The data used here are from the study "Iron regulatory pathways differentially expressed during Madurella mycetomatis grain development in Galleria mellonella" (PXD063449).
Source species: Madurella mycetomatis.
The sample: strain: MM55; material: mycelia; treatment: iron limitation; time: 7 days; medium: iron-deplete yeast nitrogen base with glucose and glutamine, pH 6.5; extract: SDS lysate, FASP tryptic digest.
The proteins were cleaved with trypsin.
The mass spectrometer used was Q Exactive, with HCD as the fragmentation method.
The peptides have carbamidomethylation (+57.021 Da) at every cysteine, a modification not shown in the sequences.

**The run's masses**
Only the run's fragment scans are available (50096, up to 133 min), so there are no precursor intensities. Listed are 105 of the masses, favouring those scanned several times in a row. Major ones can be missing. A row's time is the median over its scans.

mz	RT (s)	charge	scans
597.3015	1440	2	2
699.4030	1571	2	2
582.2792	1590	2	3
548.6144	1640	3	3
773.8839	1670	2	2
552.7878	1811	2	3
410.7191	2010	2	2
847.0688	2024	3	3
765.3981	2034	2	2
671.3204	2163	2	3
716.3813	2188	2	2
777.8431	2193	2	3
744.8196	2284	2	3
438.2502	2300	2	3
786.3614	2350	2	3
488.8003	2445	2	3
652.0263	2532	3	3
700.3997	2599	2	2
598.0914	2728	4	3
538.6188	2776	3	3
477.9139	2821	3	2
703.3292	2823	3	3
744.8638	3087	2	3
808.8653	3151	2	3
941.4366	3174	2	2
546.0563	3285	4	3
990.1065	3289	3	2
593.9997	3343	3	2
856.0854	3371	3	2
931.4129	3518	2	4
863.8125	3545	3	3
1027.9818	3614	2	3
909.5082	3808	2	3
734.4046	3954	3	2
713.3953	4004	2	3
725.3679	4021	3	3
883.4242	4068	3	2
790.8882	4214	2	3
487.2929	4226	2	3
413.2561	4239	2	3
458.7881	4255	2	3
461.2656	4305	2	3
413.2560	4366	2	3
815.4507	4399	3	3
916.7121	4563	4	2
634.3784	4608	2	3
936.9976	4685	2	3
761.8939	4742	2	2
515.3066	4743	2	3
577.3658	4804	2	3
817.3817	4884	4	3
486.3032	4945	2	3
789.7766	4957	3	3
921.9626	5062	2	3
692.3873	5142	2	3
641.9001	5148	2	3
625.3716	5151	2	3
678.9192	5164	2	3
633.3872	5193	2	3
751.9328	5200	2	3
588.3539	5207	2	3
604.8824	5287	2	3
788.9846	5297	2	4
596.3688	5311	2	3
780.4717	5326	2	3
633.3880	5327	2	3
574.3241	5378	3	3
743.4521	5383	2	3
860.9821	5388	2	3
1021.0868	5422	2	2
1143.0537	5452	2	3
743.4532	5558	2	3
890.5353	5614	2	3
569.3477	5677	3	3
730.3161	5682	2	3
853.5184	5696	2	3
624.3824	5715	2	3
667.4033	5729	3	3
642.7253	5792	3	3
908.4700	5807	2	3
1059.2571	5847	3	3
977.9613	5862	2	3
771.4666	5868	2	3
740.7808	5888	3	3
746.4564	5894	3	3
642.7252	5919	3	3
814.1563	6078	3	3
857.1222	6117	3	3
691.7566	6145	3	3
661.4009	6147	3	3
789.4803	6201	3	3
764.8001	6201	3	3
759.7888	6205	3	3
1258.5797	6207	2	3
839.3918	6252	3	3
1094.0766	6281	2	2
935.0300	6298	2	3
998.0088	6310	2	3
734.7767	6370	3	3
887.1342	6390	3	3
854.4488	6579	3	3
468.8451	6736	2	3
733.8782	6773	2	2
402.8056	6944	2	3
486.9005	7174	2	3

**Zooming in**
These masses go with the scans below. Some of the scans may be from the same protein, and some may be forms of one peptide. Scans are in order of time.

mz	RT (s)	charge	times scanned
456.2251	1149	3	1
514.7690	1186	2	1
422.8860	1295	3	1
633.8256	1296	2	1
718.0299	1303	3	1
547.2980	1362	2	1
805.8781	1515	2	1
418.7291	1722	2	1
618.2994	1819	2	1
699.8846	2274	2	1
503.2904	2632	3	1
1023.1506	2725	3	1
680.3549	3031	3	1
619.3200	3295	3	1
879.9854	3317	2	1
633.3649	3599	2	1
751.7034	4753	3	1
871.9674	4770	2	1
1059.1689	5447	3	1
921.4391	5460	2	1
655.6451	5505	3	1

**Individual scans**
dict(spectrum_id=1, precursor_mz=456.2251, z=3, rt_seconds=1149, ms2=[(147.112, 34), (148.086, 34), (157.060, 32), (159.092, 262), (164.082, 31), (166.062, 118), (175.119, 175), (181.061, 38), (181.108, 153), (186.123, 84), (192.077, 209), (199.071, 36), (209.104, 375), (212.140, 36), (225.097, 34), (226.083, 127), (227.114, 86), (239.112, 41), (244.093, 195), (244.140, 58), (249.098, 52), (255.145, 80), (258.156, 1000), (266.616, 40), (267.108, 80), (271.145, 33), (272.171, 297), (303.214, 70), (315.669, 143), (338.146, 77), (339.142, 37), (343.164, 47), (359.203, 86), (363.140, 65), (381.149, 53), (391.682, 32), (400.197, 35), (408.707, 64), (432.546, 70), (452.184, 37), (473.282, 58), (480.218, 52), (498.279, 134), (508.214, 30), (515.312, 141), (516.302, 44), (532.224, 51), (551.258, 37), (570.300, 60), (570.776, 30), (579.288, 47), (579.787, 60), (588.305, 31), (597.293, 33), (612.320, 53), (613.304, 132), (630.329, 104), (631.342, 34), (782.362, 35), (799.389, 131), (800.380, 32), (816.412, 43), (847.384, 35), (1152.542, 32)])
Peaks accounted for: 175.12 is y1 +R, 272.17 is y2 +P, 258.16 is y4 2+ +SR, 630.33 is y5 +N(deam), 315.67 is y5 2+, 816.41 is y6 +W, 408.71 is y6 2+, 579.79 is y9 2+ +ENV, 432.55 is y10 3+ +H, 209.10 is b2 +AH, 338.15 is b3 +E, 452.18 is b4 +N, 551.26 is b5 +V, 255.15 is y2-NH3, 498.28 is y4-NH3, 612.32 is y5-H2O, 613.30 is y5-NH3, 799.39 is y6-NH3, 400.20 is y6-NH3 2+, 570.78 is y9-H2O 2+, 181.11 is a2, 226.08 is internal-EN-H2O, 239.11 is internal-HE-CO, 244.09 is internal-EN, 244.14 is internal-SR, 249.10 is internal-HE-H2O, 267.11 is internal-HE, 343.16 is internal-ENV, 363.14 is internal-HEN-H2O, 381.15 is internal-HEN, 480.22 is internal-HENV, 159.09 is W immonium
Sequences that fit:
- AHENVWN(deam)SRPR: 99%

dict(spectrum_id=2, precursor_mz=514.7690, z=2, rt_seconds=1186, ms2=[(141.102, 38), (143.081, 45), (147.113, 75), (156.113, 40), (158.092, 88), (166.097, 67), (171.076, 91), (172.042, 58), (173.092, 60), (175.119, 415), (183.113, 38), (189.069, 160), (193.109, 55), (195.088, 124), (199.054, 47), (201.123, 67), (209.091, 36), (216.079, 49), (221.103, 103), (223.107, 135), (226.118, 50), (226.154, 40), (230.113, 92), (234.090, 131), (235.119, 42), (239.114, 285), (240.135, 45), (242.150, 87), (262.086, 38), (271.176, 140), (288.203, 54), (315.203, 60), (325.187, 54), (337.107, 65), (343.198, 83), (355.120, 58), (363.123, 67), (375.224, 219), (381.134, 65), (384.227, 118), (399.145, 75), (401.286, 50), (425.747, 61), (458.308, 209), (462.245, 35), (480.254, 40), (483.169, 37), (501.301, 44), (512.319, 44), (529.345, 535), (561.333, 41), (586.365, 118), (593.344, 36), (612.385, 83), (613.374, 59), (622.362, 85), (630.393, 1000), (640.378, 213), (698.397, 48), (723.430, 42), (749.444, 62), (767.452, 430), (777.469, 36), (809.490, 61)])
Peaks accounted for: 175.12 is y1 +R, 288.20 is y2 +I, 401.29 is y3 +L, 458.31 is y4 +G, 529.35 is y5 +A, 630.39 is y6 +T, 767.45 is y7 +H, 384.23 is y7 2+, 262.09 is b2 +CT, 399.15 is b3 +H, 158.09 is y1-NH3, 271.18 is y2-NH3, 512.32 is y5-NH3, 612.39 is y6-H2O, 749.44 is y7-H2O, 375.22 is y7-H2O 2+, 425.75 is y8-H2O 2+, 381.13 is b3-H2O, 234.09 is a2, 173.09 is internal-TA, 221.10 is internal-TH-H2O, 230.11 is internal-TAG, 239.11 is internal-TH, 242.15 is internal-AGL, 343.20 is internal-TAGL
Sequences that fit:
- CTHTAGLIR: 99%

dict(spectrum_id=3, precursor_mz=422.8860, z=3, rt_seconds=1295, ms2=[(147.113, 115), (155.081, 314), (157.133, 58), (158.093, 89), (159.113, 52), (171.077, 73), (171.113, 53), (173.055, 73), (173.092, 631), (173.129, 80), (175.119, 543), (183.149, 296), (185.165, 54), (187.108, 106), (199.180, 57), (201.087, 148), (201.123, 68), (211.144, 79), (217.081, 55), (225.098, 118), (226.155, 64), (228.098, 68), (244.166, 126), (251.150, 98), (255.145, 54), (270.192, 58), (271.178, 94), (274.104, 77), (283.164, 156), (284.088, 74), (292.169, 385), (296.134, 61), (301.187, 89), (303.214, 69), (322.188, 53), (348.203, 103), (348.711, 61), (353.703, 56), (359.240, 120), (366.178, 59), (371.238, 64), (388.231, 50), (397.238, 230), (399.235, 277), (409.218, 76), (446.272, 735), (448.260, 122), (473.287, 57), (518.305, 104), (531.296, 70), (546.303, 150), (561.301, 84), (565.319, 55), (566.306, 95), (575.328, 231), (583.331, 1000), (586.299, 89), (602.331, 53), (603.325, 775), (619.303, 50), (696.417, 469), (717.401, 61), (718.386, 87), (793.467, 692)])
Peaks accounted for: 175.12 is y1 +R, 359.24 is y3 +AI, 446.27 is y4 +S, 583.33 is y5 +H, 292.17 is y5 2+, 696.42 is y6 +L, 348.71 is y6 2+, 793.47 is y7 +P, 397.24 is y7 2+, 201.09 is b2 +AE, 158.09 is y1-NH3, 270.19 is y2-H2O, 271.18 is y2-NH3, 565.32 is y5-H2O, 566.31 is y5-NH3, 283.16 is y5-H2O 2+, 388.23 is y7-H2O 2+, 173.09 is a2, 173.06 is internal-GD, 183.15 is internal-PL-CO, 211.14 is internal-PL, 217.08 is internal-DT, 225.10 is internal-HS, 251.15 is internal-LH, 274.10 is internal-GDT, 296.13 is internal-HSA, 348.20 is internal-PLH, 409.22 is internal-LHSA
Sequences that fit:
- AEGDTPLHSAIR: 99%

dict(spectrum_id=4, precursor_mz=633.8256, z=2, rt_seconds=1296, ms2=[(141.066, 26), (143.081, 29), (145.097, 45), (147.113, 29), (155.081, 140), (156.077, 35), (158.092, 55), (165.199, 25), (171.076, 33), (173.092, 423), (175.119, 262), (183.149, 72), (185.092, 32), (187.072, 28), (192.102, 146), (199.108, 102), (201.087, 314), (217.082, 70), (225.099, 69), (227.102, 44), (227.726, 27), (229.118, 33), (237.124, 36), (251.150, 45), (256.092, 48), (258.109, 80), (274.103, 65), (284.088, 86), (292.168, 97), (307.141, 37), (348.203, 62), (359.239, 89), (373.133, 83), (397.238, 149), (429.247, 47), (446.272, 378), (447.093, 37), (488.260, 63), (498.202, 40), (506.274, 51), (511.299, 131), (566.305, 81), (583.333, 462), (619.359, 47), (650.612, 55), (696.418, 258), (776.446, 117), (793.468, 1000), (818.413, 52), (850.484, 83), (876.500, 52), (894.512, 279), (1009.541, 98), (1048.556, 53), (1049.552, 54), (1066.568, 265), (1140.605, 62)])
The same neutral mass as scan 3, at another charge and at about the same time. The peaks in common include scan 3's b2, y1, y3, y4, y5, y6, y7 and y7 2+.
Peaks accounted for: 175.12 is y1 +R, 359.24 is y3 +AI, 446.27 is y4 +S, 583.33 is y5 +H, 696.42 is y6 +L, 793.47 is y7 +P, 397.24 is y7 2+, 894.51 is y8 +T, 1009.54 is y9 +D, 1066.57 is y10 +G, 201.09 is b2 +AE, 258.11 is b3 +G, 373.13 is b4 +D, 158.09 is y1-NH3, 429.25 is y4-NH3, 566.31 is y5-NH3, 776.45 is y7-NH3, 876.50 is y8-H2O, 1048.56 is y10-H2O, 1049.55 is y10-NH3, 173.09 is a2, 187.07 is internal-EG, 199.11 is internal-TP, 217.08 is internal-DT, 225.10 is internal-HS, 251.15 is internal-LH, 256.09 is internal-GDT-H2O, 274.10 is internal-GDT, 348.20 is internal-PLH, 506.27 is internal-PLHSA, 619.36 is internal-PLHSAI
Sequences that fit:
- AEGDTPLHSAIR: 99%

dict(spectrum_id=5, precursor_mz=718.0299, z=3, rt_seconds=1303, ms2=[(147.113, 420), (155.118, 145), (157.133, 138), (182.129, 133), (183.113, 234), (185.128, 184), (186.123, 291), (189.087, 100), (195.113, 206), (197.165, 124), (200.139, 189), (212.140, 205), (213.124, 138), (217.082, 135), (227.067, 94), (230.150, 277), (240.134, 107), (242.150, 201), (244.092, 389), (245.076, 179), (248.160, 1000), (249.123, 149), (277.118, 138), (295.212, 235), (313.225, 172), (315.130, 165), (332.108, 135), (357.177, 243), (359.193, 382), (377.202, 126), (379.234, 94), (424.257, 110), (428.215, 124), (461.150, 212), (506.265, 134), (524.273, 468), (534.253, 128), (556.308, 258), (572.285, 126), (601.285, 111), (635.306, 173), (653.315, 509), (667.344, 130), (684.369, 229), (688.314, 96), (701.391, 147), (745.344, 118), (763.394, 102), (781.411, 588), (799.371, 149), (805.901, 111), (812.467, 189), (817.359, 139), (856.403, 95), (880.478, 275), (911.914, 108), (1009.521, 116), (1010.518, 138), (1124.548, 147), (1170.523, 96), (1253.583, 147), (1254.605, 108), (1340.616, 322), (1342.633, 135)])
Peaks accounted for: none
Sequences that fit: unassigned

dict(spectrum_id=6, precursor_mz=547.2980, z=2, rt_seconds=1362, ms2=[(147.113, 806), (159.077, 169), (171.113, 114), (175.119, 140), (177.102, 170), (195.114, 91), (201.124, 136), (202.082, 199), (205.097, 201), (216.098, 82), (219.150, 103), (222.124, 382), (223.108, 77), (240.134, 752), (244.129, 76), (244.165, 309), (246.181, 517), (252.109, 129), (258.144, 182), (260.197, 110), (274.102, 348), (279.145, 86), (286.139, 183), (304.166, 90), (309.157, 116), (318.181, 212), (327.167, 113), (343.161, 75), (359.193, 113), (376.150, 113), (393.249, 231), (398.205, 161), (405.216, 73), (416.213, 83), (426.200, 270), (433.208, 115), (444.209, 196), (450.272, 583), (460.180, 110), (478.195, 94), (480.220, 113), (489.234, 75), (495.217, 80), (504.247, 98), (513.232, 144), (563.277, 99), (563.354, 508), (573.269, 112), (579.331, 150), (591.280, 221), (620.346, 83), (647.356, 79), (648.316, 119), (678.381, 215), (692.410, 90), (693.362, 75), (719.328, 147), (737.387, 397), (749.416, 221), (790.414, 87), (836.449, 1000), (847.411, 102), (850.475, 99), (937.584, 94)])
Peaks accounted for: 147.11 is y1 +K, 246.18 is y2 +V, 393.25 is y3 +F, 450.27 is y4 +G, 563.35 is y5 +I, 678.38 is y6 +D, 749.42 is y7 +A, 836.45 is y8 +S, 258.14 is b2 +EK, 416.21 is b4 +SA, 240.13 is b2-H2O, 327.17 is b3-H2O, 398.21 is b4-H2O, 513.23 is b5-H2O, 159.08 is internal-SA, 171.11 is internal-IG, 177.10 is internal-GF-CO, 205.10 is internal-GF, 274.10 is internal-SAD, 286.14 is internal-DIG, 304.17 is internal-GFV, 318.18 is internal-IGF, 433.21 is internal-DIGF
Sequences that fit:
- EKSADIGFVK: 99%

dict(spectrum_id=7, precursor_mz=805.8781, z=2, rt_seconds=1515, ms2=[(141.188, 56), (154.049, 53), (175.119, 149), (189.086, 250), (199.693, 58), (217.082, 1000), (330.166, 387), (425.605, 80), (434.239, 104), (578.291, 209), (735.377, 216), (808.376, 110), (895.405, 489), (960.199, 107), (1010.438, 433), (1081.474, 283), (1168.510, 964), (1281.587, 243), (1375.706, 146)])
Peaks accounted for: 175.12 is y1 +R, 578.29 is y5, 808.38 is y7 +TE, 895.41 is y8 +S, 1010.44 is y9 +D, 1081.47 is y10 +A, 1168.51 is y11 +S, 1281.59 is y12 +L, 217.08 is b2 +SE, 330.17 is b3 +L, 189.09 is a2
Sequences that fit:
- SELLSADSTESNTTR: 99%

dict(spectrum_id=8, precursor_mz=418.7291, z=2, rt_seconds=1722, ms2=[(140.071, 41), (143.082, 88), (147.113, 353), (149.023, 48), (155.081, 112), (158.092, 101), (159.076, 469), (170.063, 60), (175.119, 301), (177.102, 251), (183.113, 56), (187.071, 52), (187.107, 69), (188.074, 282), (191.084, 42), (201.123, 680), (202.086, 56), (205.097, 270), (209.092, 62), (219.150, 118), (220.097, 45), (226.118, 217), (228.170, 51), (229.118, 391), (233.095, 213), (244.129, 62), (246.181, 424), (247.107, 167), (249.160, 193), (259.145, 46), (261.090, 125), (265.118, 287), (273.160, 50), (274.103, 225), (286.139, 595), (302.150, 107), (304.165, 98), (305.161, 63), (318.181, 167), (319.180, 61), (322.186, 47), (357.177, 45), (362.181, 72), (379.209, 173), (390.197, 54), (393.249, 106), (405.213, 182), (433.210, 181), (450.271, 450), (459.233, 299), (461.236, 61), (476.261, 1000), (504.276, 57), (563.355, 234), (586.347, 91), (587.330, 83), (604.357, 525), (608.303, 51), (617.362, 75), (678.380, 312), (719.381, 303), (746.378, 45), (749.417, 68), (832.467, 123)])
Against scan 6, the neutral mass is about 257.14 Da lighter. The peaks in common include that scan's y1, y2, y3, y4, y5, y6 and y7. Moved by the same mass: scan 6's b4 to 159.08 (b2 here).
Peaks accounted for: 147.11 is y1 +K, 246.18 is y2 +V, 393.25 is y3 +F, 450.27 is y4 +G, 563.36 is y5 +I, 678.38 is y6 +D, 749.42 is y7 +A, 159.08 is b2 +SA, 274.10 is b3 +D, 228.17 is y2-H2O, 286.14 is internal-DIG, 304.17 is internal-GFV, 318.18 is internal-IGF, 357.18 is internal-ADIG, 433.21 is internal-DIGF
Sequences that fit:
- SADIGFVK: 99%

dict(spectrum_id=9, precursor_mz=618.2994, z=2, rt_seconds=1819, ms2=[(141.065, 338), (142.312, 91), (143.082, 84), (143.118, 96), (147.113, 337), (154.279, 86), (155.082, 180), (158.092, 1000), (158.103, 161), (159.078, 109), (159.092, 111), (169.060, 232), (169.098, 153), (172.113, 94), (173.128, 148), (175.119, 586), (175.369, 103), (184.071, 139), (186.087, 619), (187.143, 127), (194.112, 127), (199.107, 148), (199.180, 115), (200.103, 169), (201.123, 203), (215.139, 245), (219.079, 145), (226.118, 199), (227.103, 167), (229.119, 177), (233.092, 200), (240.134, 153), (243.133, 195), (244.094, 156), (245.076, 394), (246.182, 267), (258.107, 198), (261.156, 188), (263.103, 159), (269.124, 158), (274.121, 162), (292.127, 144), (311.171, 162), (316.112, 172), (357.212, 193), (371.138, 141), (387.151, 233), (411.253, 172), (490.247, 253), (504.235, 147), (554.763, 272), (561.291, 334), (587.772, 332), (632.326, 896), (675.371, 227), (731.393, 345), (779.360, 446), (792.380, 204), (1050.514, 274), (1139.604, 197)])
Peaks accounted for: 147.11 is y1 +K, 246.18 is y2 +V, 490.25 is y4 +DE, 561.29 is y5 +A, 632.33 is y6 +A, 731.39 is y7 +V, 1050.51 is y10 +GDF, 186.09 is b2 +NA, 357.21 is y3-H2O, 169.06 is b2-NH3, 158.09 is a2, 244.09 is internal-AGD, 258.11 is internal-AAD, 316.11 is internal-ADE, 387.15 is internal-AADE
Sequences that fit:
- NAGDFVAADEVK: 99%

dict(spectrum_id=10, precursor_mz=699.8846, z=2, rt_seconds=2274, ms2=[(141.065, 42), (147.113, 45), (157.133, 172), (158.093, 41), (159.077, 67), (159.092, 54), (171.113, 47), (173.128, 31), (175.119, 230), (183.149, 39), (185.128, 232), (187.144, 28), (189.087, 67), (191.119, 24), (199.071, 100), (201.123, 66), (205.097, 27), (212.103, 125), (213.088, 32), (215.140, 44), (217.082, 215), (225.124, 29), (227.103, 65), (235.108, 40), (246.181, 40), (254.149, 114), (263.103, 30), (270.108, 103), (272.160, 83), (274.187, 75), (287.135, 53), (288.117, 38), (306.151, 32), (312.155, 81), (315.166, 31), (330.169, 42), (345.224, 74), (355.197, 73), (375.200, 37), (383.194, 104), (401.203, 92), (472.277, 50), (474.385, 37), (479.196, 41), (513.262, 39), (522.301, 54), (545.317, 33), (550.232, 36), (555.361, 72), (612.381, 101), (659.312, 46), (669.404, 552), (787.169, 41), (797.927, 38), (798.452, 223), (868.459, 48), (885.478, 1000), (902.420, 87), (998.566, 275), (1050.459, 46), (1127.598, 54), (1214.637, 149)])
Peaks accounted for: 175.12 is y1 +R, 274.19 is y2 +V, 345.22 is y3 +A, 555.36 is y5 +PI, 612.38 is y6 +G, 669.40 is y7 +G, 798.45 is y8 +E, 885.48 is y9 +S, 998.57 is y10 +I, 1127.60 is y11 +E, 1214.64 is y12 +S, 185.13 is b2 +LA, 272.16 is b3 +S, 401.20 is b4 +E, 158.09 is y1-NH3, 868.46 is y9-NH3, 254.15 is b3-H2O, 383.19 is b4-H2O, 157.13 is a2, 141.07 is internal-AS-H2O, 159.08 is internal-AS, 171.11 is internal-AV, 173.13 is internal-IS-CO, 189.09 is internal-SE-CO, 199.07 is internal-SE-H2O, 201.12 is internal-IS, 212.10 is internal-GGP, 217.08 is internal-SE, 270.11 is internal-ASE-H2O, 288.12 is internal-ASE
Sequences that fit:
- LASEISEGGPIAVR: 99%

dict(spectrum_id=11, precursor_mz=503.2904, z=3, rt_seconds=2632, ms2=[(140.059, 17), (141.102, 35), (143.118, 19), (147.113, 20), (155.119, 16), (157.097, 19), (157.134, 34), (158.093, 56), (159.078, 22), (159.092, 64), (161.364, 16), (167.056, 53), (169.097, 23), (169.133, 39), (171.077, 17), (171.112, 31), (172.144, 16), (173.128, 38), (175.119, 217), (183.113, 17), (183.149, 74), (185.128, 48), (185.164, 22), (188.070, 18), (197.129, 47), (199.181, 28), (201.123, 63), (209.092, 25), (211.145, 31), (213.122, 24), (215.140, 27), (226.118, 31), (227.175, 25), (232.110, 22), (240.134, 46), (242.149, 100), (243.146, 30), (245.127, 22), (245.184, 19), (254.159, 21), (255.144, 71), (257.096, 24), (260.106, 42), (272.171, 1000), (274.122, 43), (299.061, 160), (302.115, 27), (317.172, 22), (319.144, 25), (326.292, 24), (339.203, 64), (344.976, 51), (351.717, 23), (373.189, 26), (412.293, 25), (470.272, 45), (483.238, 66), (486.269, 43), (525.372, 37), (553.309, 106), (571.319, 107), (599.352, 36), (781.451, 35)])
Peaks accounted for: 175.12 is y1 +R, 272.17 is y2 +P, 486.27 is y4 +VD, 599.35 is y5 +L, 243.15 is b2 +NK, 470.27 is b5 +GGL, 571.32 is b6 +T, 781.45 is b8 +PL, 158.09 is y1-NH3, 254.16 is y2-H2O, 255.14 is y2-NH3, 226.12 is b2-NH3, 553.31 is b6-H2O, 143.12 is internal-GL-CO, 171.11 is internal-GL, 183.15 is internal-PL-CO, 197.13 is internal-LT-H2O, 211.15 is internal-PL, 215.14 is internal-LT, 242.15 is internal-LQ, 339.20 is internal-PLQ
Sequences that fit:
- NKGGLTPLQLVDPR: 99%

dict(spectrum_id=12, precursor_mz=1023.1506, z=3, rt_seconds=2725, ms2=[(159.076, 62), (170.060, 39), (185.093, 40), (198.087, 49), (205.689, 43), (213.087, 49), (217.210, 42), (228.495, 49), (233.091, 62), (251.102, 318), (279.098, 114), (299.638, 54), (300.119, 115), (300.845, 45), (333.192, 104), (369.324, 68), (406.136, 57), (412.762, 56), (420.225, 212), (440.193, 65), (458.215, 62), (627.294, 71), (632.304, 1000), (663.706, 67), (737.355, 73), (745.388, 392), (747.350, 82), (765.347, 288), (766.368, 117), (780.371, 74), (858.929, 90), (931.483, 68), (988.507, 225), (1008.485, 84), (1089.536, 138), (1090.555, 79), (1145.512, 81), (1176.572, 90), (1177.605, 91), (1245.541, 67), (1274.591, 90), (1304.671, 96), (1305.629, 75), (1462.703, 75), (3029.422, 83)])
Peaks accounted for: 333.19 is y2 +WK, 420.23 is y3 +S, 632.30 is y5 +PD, 745.39 is y6 +L, 931.48 is y8 +SV, 988.51 is y9 +G, 1089.54 is y10 +T, 1176.57 is y11 +S, 1304.67 is y13 +GA, 1462.70 is y15 +GT, 279.10 is b2 +DY, 765.35 is b7, 1145.51 is b11, 766.37 is y16-H2O 2+, 747.35 is b7-H2O, 251.10 is a2, 737.36 is a7, 159.08 is internal-GT, 185.09 is internal-PD-CO, 213.09 is internal-PD, 300.12 is internal-PDS
Sequences that fit:
- DYGTATRPPGEQTSGSGTGASTGSVLPDSWK: 90%

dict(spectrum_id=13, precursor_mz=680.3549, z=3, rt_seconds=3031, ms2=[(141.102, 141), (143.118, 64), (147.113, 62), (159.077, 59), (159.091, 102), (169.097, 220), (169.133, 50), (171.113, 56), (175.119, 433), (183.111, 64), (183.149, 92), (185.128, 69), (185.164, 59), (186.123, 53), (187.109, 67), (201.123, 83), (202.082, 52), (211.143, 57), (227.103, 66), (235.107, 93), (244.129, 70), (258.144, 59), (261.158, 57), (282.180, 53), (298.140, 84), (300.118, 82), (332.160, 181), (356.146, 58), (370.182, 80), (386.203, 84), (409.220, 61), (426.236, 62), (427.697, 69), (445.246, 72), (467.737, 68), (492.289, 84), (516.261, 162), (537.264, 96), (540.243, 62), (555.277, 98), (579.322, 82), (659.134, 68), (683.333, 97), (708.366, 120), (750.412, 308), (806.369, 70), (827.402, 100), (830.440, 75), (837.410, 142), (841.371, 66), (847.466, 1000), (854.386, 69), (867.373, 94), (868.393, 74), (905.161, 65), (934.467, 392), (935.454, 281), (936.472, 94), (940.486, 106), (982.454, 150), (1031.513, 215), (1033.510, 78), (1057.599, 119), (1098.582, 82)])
Peaks accounted for: 175.12 is y1 +R, 750.41 is y6, 847.47 is y7 +P, 1057.60 is y9 +PI, 683.33 is b7, 982.45 is b10 +PSD, 386.20 is y3-NH3, 830.44 is y7-NH3, 537.26 is b6-NH3, 282.18 is internal-IPA, 298.14 is internal-PAE, 300.12 is internal-PSD, 332.16 is internal-PAY, 426.24 is internal-PAEK, 445.25 is internal-IPAY, 555.28 is internal-PAEKE
Sequences that fit:
- GAPAEKEPSDPIPAYLLDR: 90%

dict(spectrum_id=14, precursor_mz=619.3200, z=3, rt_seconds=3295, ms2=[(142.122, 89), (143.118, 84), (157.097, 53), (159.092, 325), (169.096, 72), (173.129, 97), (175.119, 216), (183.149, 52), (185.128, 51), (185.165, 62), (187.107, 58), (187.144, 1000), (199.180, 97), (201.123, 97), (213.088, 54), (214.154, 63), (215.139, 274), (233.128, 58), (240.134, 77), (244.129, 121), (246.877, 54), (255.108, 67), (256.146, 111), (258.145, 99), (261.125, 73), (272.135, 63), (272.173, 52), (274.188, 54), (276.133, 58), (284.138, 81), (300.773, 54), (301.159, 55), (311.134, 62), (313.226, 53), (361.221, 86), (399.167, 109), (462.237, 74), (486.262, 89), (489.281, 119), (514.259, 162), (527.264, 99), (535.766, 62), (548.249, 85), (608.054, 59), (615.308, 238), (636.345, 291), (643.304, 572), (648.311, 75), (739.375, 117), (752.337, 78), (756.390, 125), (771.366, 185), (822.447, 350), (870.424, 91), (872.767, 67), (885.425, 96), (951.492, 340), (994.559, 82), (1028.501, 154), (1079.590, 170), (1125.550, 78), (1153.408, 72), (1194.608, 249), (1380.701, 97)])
Peaks accounted for: 175.12 is y1 +R, 274.19 is y2 +V, 361.22 is y3 +S, 489.28 is y4 +Q, 636.35 is y5 +F, 822.45 is y7 +SV, 951.49 is y8 +E, 1079.59 is y9 +K, 1194.61 is y10 +D, 1380.70 is y11 +W, 739.38 is y12 2+ +P, 215.14 is b2 +TI, 187.14 is a2, 169.10 is internal-SV-H2O, 187.11 is internal-SV, 233.13 is internal-YP-CO, 240.13 is internal-KE-H2O, 244.13 is internal-DK, 256.15 is internal-PW-CO, 258.15 is internal-KE, 261.13 is internal-YP, 276.13 is internal-FQ, 284.14 is internal-PW, 399.17 is internal-PWD, 462.24 is internal-SVFQ, 527.26 is internal-PWDK, 159.09 is W immonium
Sequences that fit:
- TIYPWDKESVFQSVR with an M+1 precursor: 99%

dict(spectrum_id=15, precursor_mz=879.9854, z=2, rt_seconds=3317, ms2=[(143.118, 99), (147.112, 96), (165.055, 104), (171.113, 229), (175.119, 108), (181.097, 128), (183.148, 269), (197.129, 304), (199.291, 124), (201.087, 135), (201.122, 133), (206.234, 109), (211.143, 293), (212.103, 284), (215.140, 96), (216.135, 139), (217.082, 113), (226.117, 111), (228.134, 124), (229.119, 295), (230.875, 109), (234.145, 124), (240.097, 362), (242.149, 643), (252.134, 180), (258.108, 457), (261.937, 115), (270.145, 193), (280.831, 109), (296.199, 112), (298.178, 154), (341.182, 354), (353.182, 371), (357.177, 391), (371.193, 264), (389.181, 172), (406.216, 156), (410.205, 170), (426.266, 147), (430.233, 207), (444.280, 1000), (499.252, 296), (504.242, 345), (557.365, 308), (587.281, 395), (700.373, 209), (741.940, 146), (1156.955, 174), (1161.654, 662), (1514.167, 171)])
Peaks accounted for: 147.11 is y1 +K, 234.15 is y2 +S, 444.28 is y4 +PL, 557.37 is y5 +L, 1161.65 is y11, 242.15 is b3 +AAV, 371.19 is b4 +E, 499.25 is b5 +Q, 216.14 is y2-H2O, 426.27 is y4-H2O, 353.18 is b4-H2O, 252.13 is internal-PTA-H2O, 270.15 is internal-PTA, 298.18 is internal-VPT, 341.18 is internal-PTAA, 357.18 is internal-VEQ, 504.24 is internal-PTAAY
Sequences that fit:
- AAVEQVPTAAYTLPLSK: 99%

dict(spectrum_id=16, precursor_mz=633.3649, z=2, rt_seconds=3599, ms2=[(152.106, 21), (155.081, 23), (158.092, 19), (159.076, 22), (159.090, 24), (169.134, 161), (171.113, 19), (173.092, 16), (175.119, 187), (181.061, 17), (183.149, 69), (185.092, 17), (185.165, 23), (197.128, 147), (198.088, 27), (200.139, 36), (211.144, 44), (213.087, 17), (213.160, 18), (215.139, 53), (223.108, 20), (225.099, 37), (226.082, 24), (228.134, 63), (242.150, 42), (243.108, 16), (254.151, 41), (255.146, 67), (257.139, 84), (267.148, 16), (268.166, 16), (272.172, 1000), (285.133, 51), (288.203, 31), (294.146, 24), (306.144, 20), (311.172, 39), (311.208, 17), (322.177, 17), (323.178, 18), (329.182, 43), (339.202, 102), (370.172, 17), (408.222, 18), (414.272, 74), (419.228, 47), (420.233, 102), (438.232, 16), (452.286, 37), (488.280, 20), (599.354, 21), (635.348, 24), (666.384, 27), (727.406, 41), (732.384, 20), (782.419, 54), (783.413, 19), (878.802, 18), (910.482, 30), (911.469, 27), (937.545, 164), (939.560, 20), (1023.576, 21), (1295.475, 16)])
Relative to scan 11, this peptide measures about 242.13 Da lighter. Shared peaks include scan 11's y1, y2 and y5. Shifted by that mass: scan 11's b5 to 228.13 (b3 here), b6 to 329.18 (b4 here).
Peaks accounted for: 175.12 is y1 +R, 272.17 is y2 +P, 599.35 is y5 +LVD, 727.41 is y6 +Q, 937.55 is y8 +PL, 228.13 is b3 +GGL, 329.18 is b4 +T, 158.09 is y1-NH3, 255.15 is y2-NH3, 370.17 is y3-NH3, 311.17 is b4-H2O, 408.22 is b5-H2O, 200.14 is a3, 171.11 is internal-GL, 183.15 is internal-PL-CO, 185.09 is internal-DP-CO, 185.17 is internal-LV-CO, 197.13 is internal-LT-H2O, 211.14 is internal-PL, 213.09 is internal-DP, 213.16 is internal-LV, 215.14 is internal-LT, 242.15 is internal-LQ, 339.20 is internal-PLQ, 452.29 is internal-PLQL, 666.38 is internal-PLQLVD
Sequences that fit:
- GGLTPLQLVDPR: 99%

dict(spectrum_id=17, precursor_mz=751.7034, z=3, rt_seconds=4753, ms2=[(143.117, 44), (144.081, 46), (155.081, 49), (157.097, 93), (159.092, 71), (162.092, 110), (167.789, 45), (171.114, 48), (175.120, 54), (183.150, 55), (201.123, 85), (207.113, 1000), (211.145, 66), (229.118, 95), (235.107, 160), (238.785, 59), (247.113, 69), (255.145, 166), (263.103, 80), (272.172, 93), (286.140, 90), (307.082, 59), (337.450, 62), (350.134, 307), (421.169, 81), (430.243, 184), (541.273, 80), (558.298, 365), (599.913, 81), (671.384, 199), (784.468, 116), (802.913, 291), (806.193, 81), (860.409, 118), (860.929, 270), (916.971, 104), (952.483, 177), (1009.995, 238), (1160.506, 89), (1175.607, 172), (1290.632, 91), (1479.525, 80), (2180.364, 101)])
Peaks accounted for: 175.12 is y1 +R, 272.17 is y2 +P, 430.24 is y4 +AS, 558.30 is y5 +Q, 671.38 is y6 +I, 784.47 is y7 +L, 1175.61 is y10 +DEF, 802.91 is y13 2+ +SWR, 916.97 is y15 2+ +LD, 952.48 is y16 2+ +A, 1010.00 is y17 2+ +D, 235.11 is b2 +SF, 350.13 is b3 +D, 421.17 is b4 +A, 255.15 is y2-NH3, 541.27 is y5-NH3, 207.11 is a2, 201.12 is internal-LD-CO, 229.12 is internal-LD, 263.10 is internal-FD, 159.09 is W immonium
Sequences that fit:
- SFDALDSWRDEFLIQASPR: 99%

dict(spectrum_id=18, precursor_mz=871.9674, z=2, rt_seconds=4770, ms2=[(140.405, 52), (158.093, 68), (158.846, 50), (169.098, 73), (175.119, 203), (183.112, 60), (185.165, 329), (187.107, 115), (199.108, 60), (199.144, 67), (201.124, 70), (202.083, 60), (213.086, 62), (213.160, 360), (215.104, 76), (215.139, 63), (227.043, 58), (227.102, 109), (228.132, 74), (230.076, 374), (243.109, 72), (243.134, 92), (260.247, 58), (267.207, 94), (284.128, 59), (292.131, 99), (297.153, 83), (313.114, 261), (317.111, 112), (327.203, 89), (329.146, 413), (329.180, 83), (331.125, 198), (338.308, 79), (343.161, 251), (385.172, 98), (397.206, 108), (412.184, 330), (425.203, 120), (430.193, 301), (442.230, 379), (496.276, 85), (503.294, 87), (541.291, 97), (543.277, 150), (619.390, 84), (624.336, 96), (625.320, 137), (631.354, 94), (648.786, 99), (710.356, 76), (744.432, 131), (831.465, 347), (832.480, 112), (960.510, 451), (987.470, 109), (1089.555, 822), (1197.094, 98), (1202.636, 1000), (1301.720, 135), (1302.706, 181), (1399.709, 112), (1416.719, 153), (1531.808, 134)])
Peaks accounted for: 175.12 is y1 +R, 503.29 is y4 +NLT, 631.35 is y5 +Q, 744.43 is y6 +I, 831.47 is y7 +S, 960.51 is y8 +E, 1089.56 is y9 +E, 1202.64 is y10 +I, 213.16 is b2 +VL, 327.20 is b3 +N, 442.23 is b4 +D, 158.09 is y1-NH3, 1399.71 is y12-NH3, 425.20 is b4-NH3, 185.17 is a2, 183.11 is internal-SI-H2O, 187.11 is internal-DV-CO, 201.12 is internal-SI, 202.08 is internal-ND-CO, 215.10 is internal-DV, 215.14 is internal-LT, 228.13 is internal-LN, 230.08 is internal-ND, 243.11 is internal-QN, 243.13 is internal-IE, 329.15 is internal-NDV, 329.18 is internal-SIQ, 343.16 is internal-LND
Sequences that fit:
- VLNDVIEESIQNLTR: 99%

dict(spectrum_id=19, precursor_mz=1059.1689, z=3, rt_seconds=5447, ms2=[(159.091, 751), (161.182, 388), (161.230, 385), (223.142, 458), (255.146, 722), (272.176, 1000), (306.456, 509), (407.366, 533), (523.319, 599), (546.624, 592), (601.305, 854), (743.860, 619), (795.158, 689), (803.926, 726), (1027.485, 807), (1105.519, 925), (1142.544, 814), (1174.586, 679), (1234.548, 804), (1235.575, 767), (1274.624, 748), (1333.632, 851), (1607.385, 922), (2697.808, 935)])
Peaks accounted for: 272.18 is y2 +PR, 601.31 is y6, 1105.52 is y10, 1234.55 is y11 +E, 1333.63 is y12 +V, 255.15 is y2-NH3, 1027.49 is b18-NH3 2+, 159.09 is W immonium
Sequences that fit:
- WINSEPEAQREFGNALVEMMLEAGSNPR: 60%
- none of these: 40%

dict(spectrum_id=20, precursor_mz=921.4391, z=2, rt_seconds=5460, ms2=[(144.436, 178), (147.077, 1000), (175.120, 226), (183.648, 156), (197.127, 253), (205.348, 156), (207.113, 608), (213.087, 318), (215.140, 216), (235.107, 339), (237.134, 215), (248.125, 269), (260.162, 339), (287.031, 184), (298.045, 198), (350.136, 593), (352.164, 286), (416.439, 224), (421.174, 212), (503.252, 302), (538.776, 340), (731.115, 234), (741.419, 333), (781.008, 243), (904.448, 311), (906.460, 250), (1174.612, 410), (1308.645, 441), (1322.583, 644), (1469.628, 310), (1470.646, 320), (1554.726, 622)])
Against scan 17, this peptide measures about 411.22 Da lighter. Shared peaks include scan 17's b2, b3 and b4. Shifted by that mass: scan 17's y5 to 147.08 (y1 here), y6 to 260.16 (y2 here).
Peaks accounted for: 147.08 is y1 +Q, 260.16 is y2 +I, 1308.65 is y10, 235.11 is b2 +SF, 350.14 is b3 +D, 421.17 is b4 +A, 1322.58 is b11, 1469.63 is b12 +F, 207.11 is a2
Sequences that fit:
- SFDALDSWRDEFLIQ: 99%

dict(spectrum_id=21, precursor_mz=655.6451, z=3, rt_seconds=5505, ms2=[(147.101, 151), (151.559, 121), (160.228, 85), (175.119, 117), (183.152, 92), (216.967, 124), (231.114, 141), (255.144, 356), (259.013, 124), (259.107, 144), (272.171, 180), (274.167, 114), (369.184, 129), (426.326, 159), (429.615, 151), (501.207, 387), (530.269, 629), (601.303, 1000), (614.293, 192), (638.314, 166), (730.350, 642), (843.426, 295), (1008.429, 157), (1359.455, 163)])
Peaks accounted for: 175.12 is y1 +R, 272.17 is y2 +P, 530.27 is y5 +GSN, 601.30 is y6 +A, 730.35 is y7 +E, 843.43 is y8 +L, 255.14 is y2-NH3, 369.18 is y3-NH3, 259.11 is b2-H2O, 501.21 is b5-H2O, 614.29 is b6-H2O
Sequences that fit:
- EFGNALVEMMLEAGSNPR: 90%

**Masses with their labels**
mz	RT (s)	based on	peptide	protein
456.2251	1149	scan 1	AHENVWN(deam)SRPR	40S ribosomal protein S29 (A0A175WBB6)
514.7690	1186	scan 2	CTHTAGLIR	40S ribosomal protein S29 (A0A175WBB6)
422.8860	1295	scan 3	AEGDTPLHSAIR	Ankyrin repeat domain-containing protein 1 (A0A175W7L1)
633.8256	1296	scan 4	AEGDTPLHSAIR	Ankyrin repeat domain-containing protein 1 (A0A175W7L1)
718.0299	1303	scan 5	not assigned	-
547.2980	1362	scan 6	EKSADIGFVK	40S ribosomal protein S29 (A0A175WBB6)
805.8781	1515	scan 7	SELLSADSTESNTTR	Protein FMP32, mitochondrial (A0A175WAN4)
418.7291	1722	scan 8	SADIGFVK	40S ribosomal protein S29 (A0A175WBB6)
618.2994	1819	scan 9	NAGDFVAADEVK	Ankyrin repeat domain-containing protein 1 (A0A175W7L1)
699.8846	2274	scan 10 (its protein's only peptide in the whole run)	LASEISEGGPIAVR	Methylglutaconyl-CoA hydratase, mitochondrial (A0A175VY47) (rests on one peptide)
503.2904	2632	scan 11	NKGGLTPLQLVDPR	Ankyrin repeat domain-containing protein 1 (A0A175W7L1)
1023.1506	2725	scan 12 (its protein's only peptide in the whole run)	DYGTATRPPGEQTSGSGTGASTGSVLPDSWK	Derlin (A0A175VUT9) (rests on one peptide)
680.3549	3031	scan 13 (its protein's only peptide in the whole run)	GAPAEKEPSDPIPAYLLDR	Ribosome biogenesis protein NSA2 homolog (A0A175W049) (rests on one peptide)
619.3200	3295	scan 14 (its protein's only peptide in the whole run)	TIYPWDKESVFQSVR with an M+1 precursor	3-methyl-2-oxobutanoate dehydrogenase (2-methylpropanoyl-transferring) (A0A175VZQ2) (rests on one peptide)
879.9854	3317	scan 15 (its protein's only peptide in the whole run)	AAVEQVPTAAYTLPLSK	3-methyl-2-oxobutanoate dehydrogenase (2-methylpropanoyl-transferring) (A0A175VZQ2) (rests on one peptide)
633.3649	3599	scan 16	GGLTPLQLVDPR	Ankyrin repeat domain-containing protein 1 (A0A175W7L1)
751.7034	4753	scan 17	SFDALDSWRDEFLIQASPR	Ras-related protein Rab7 (A0A175W6A8)
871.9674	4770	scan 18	VLNDVIEESIQNLTR	Protein FMP32, mitochondrial (A0A175WAN4)
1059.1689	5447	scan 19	WINSEPEAQREFGNALVEMMLEAGSNPR (uncertain)	Ankyrin repeat domain-containing protein 1 (A0A175W7L1), if the peptide is right
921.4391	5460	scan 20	SFDALDSWRDEFLIQ	Ras-related protein Rab7 (A0A175W6A8)
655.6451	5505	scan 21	EFGNALVEMMLEAGSNPR	Ankyrin repeat domain-containing protein 1 (A0A175W7L1)

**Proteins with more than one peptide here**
- Scans 1, 2, 6 and 8: 4 peptides of 40S ribosomal protein S29 (MMYC01_203542, A0A175WBB6). These scans cover residues 2-12, 24-32 and 45-54 of its 63 residues.
- Scans 3, 4, 9, 11, 16 and 21: 5 peptides of Ankyrin repeat domain-containing protein 1 (MMYC01_203871, A0A175W7L1). These scans cover residues 93-104, 115-132, 135-148 and 165-176 of its 223 residues. Scan 19 may belong here too.
- Scans 7 and 18: 2 peptides of Protein FMP32, mitochondrial (MMYC01_202945, A0A175WAN4). These scans cover residues 128-142 and 166-180 of its 278 residues.
- Scans 14 and 15: 2 peptides of 3-methyl-2-oxobutanoate dehydrogenase (2-methylpropanoyl-transferring) (MMYC01_206416, A0A175VZQ2). These scans cover residues 256-272 and 316-330 of its 404 residues.
- Scans 17 and 20: 2 peptides of Ras-related protein Rab7 (MMYC01_204459, A0A175W6A8). These scans cover residues 95-113 of its 205 residues.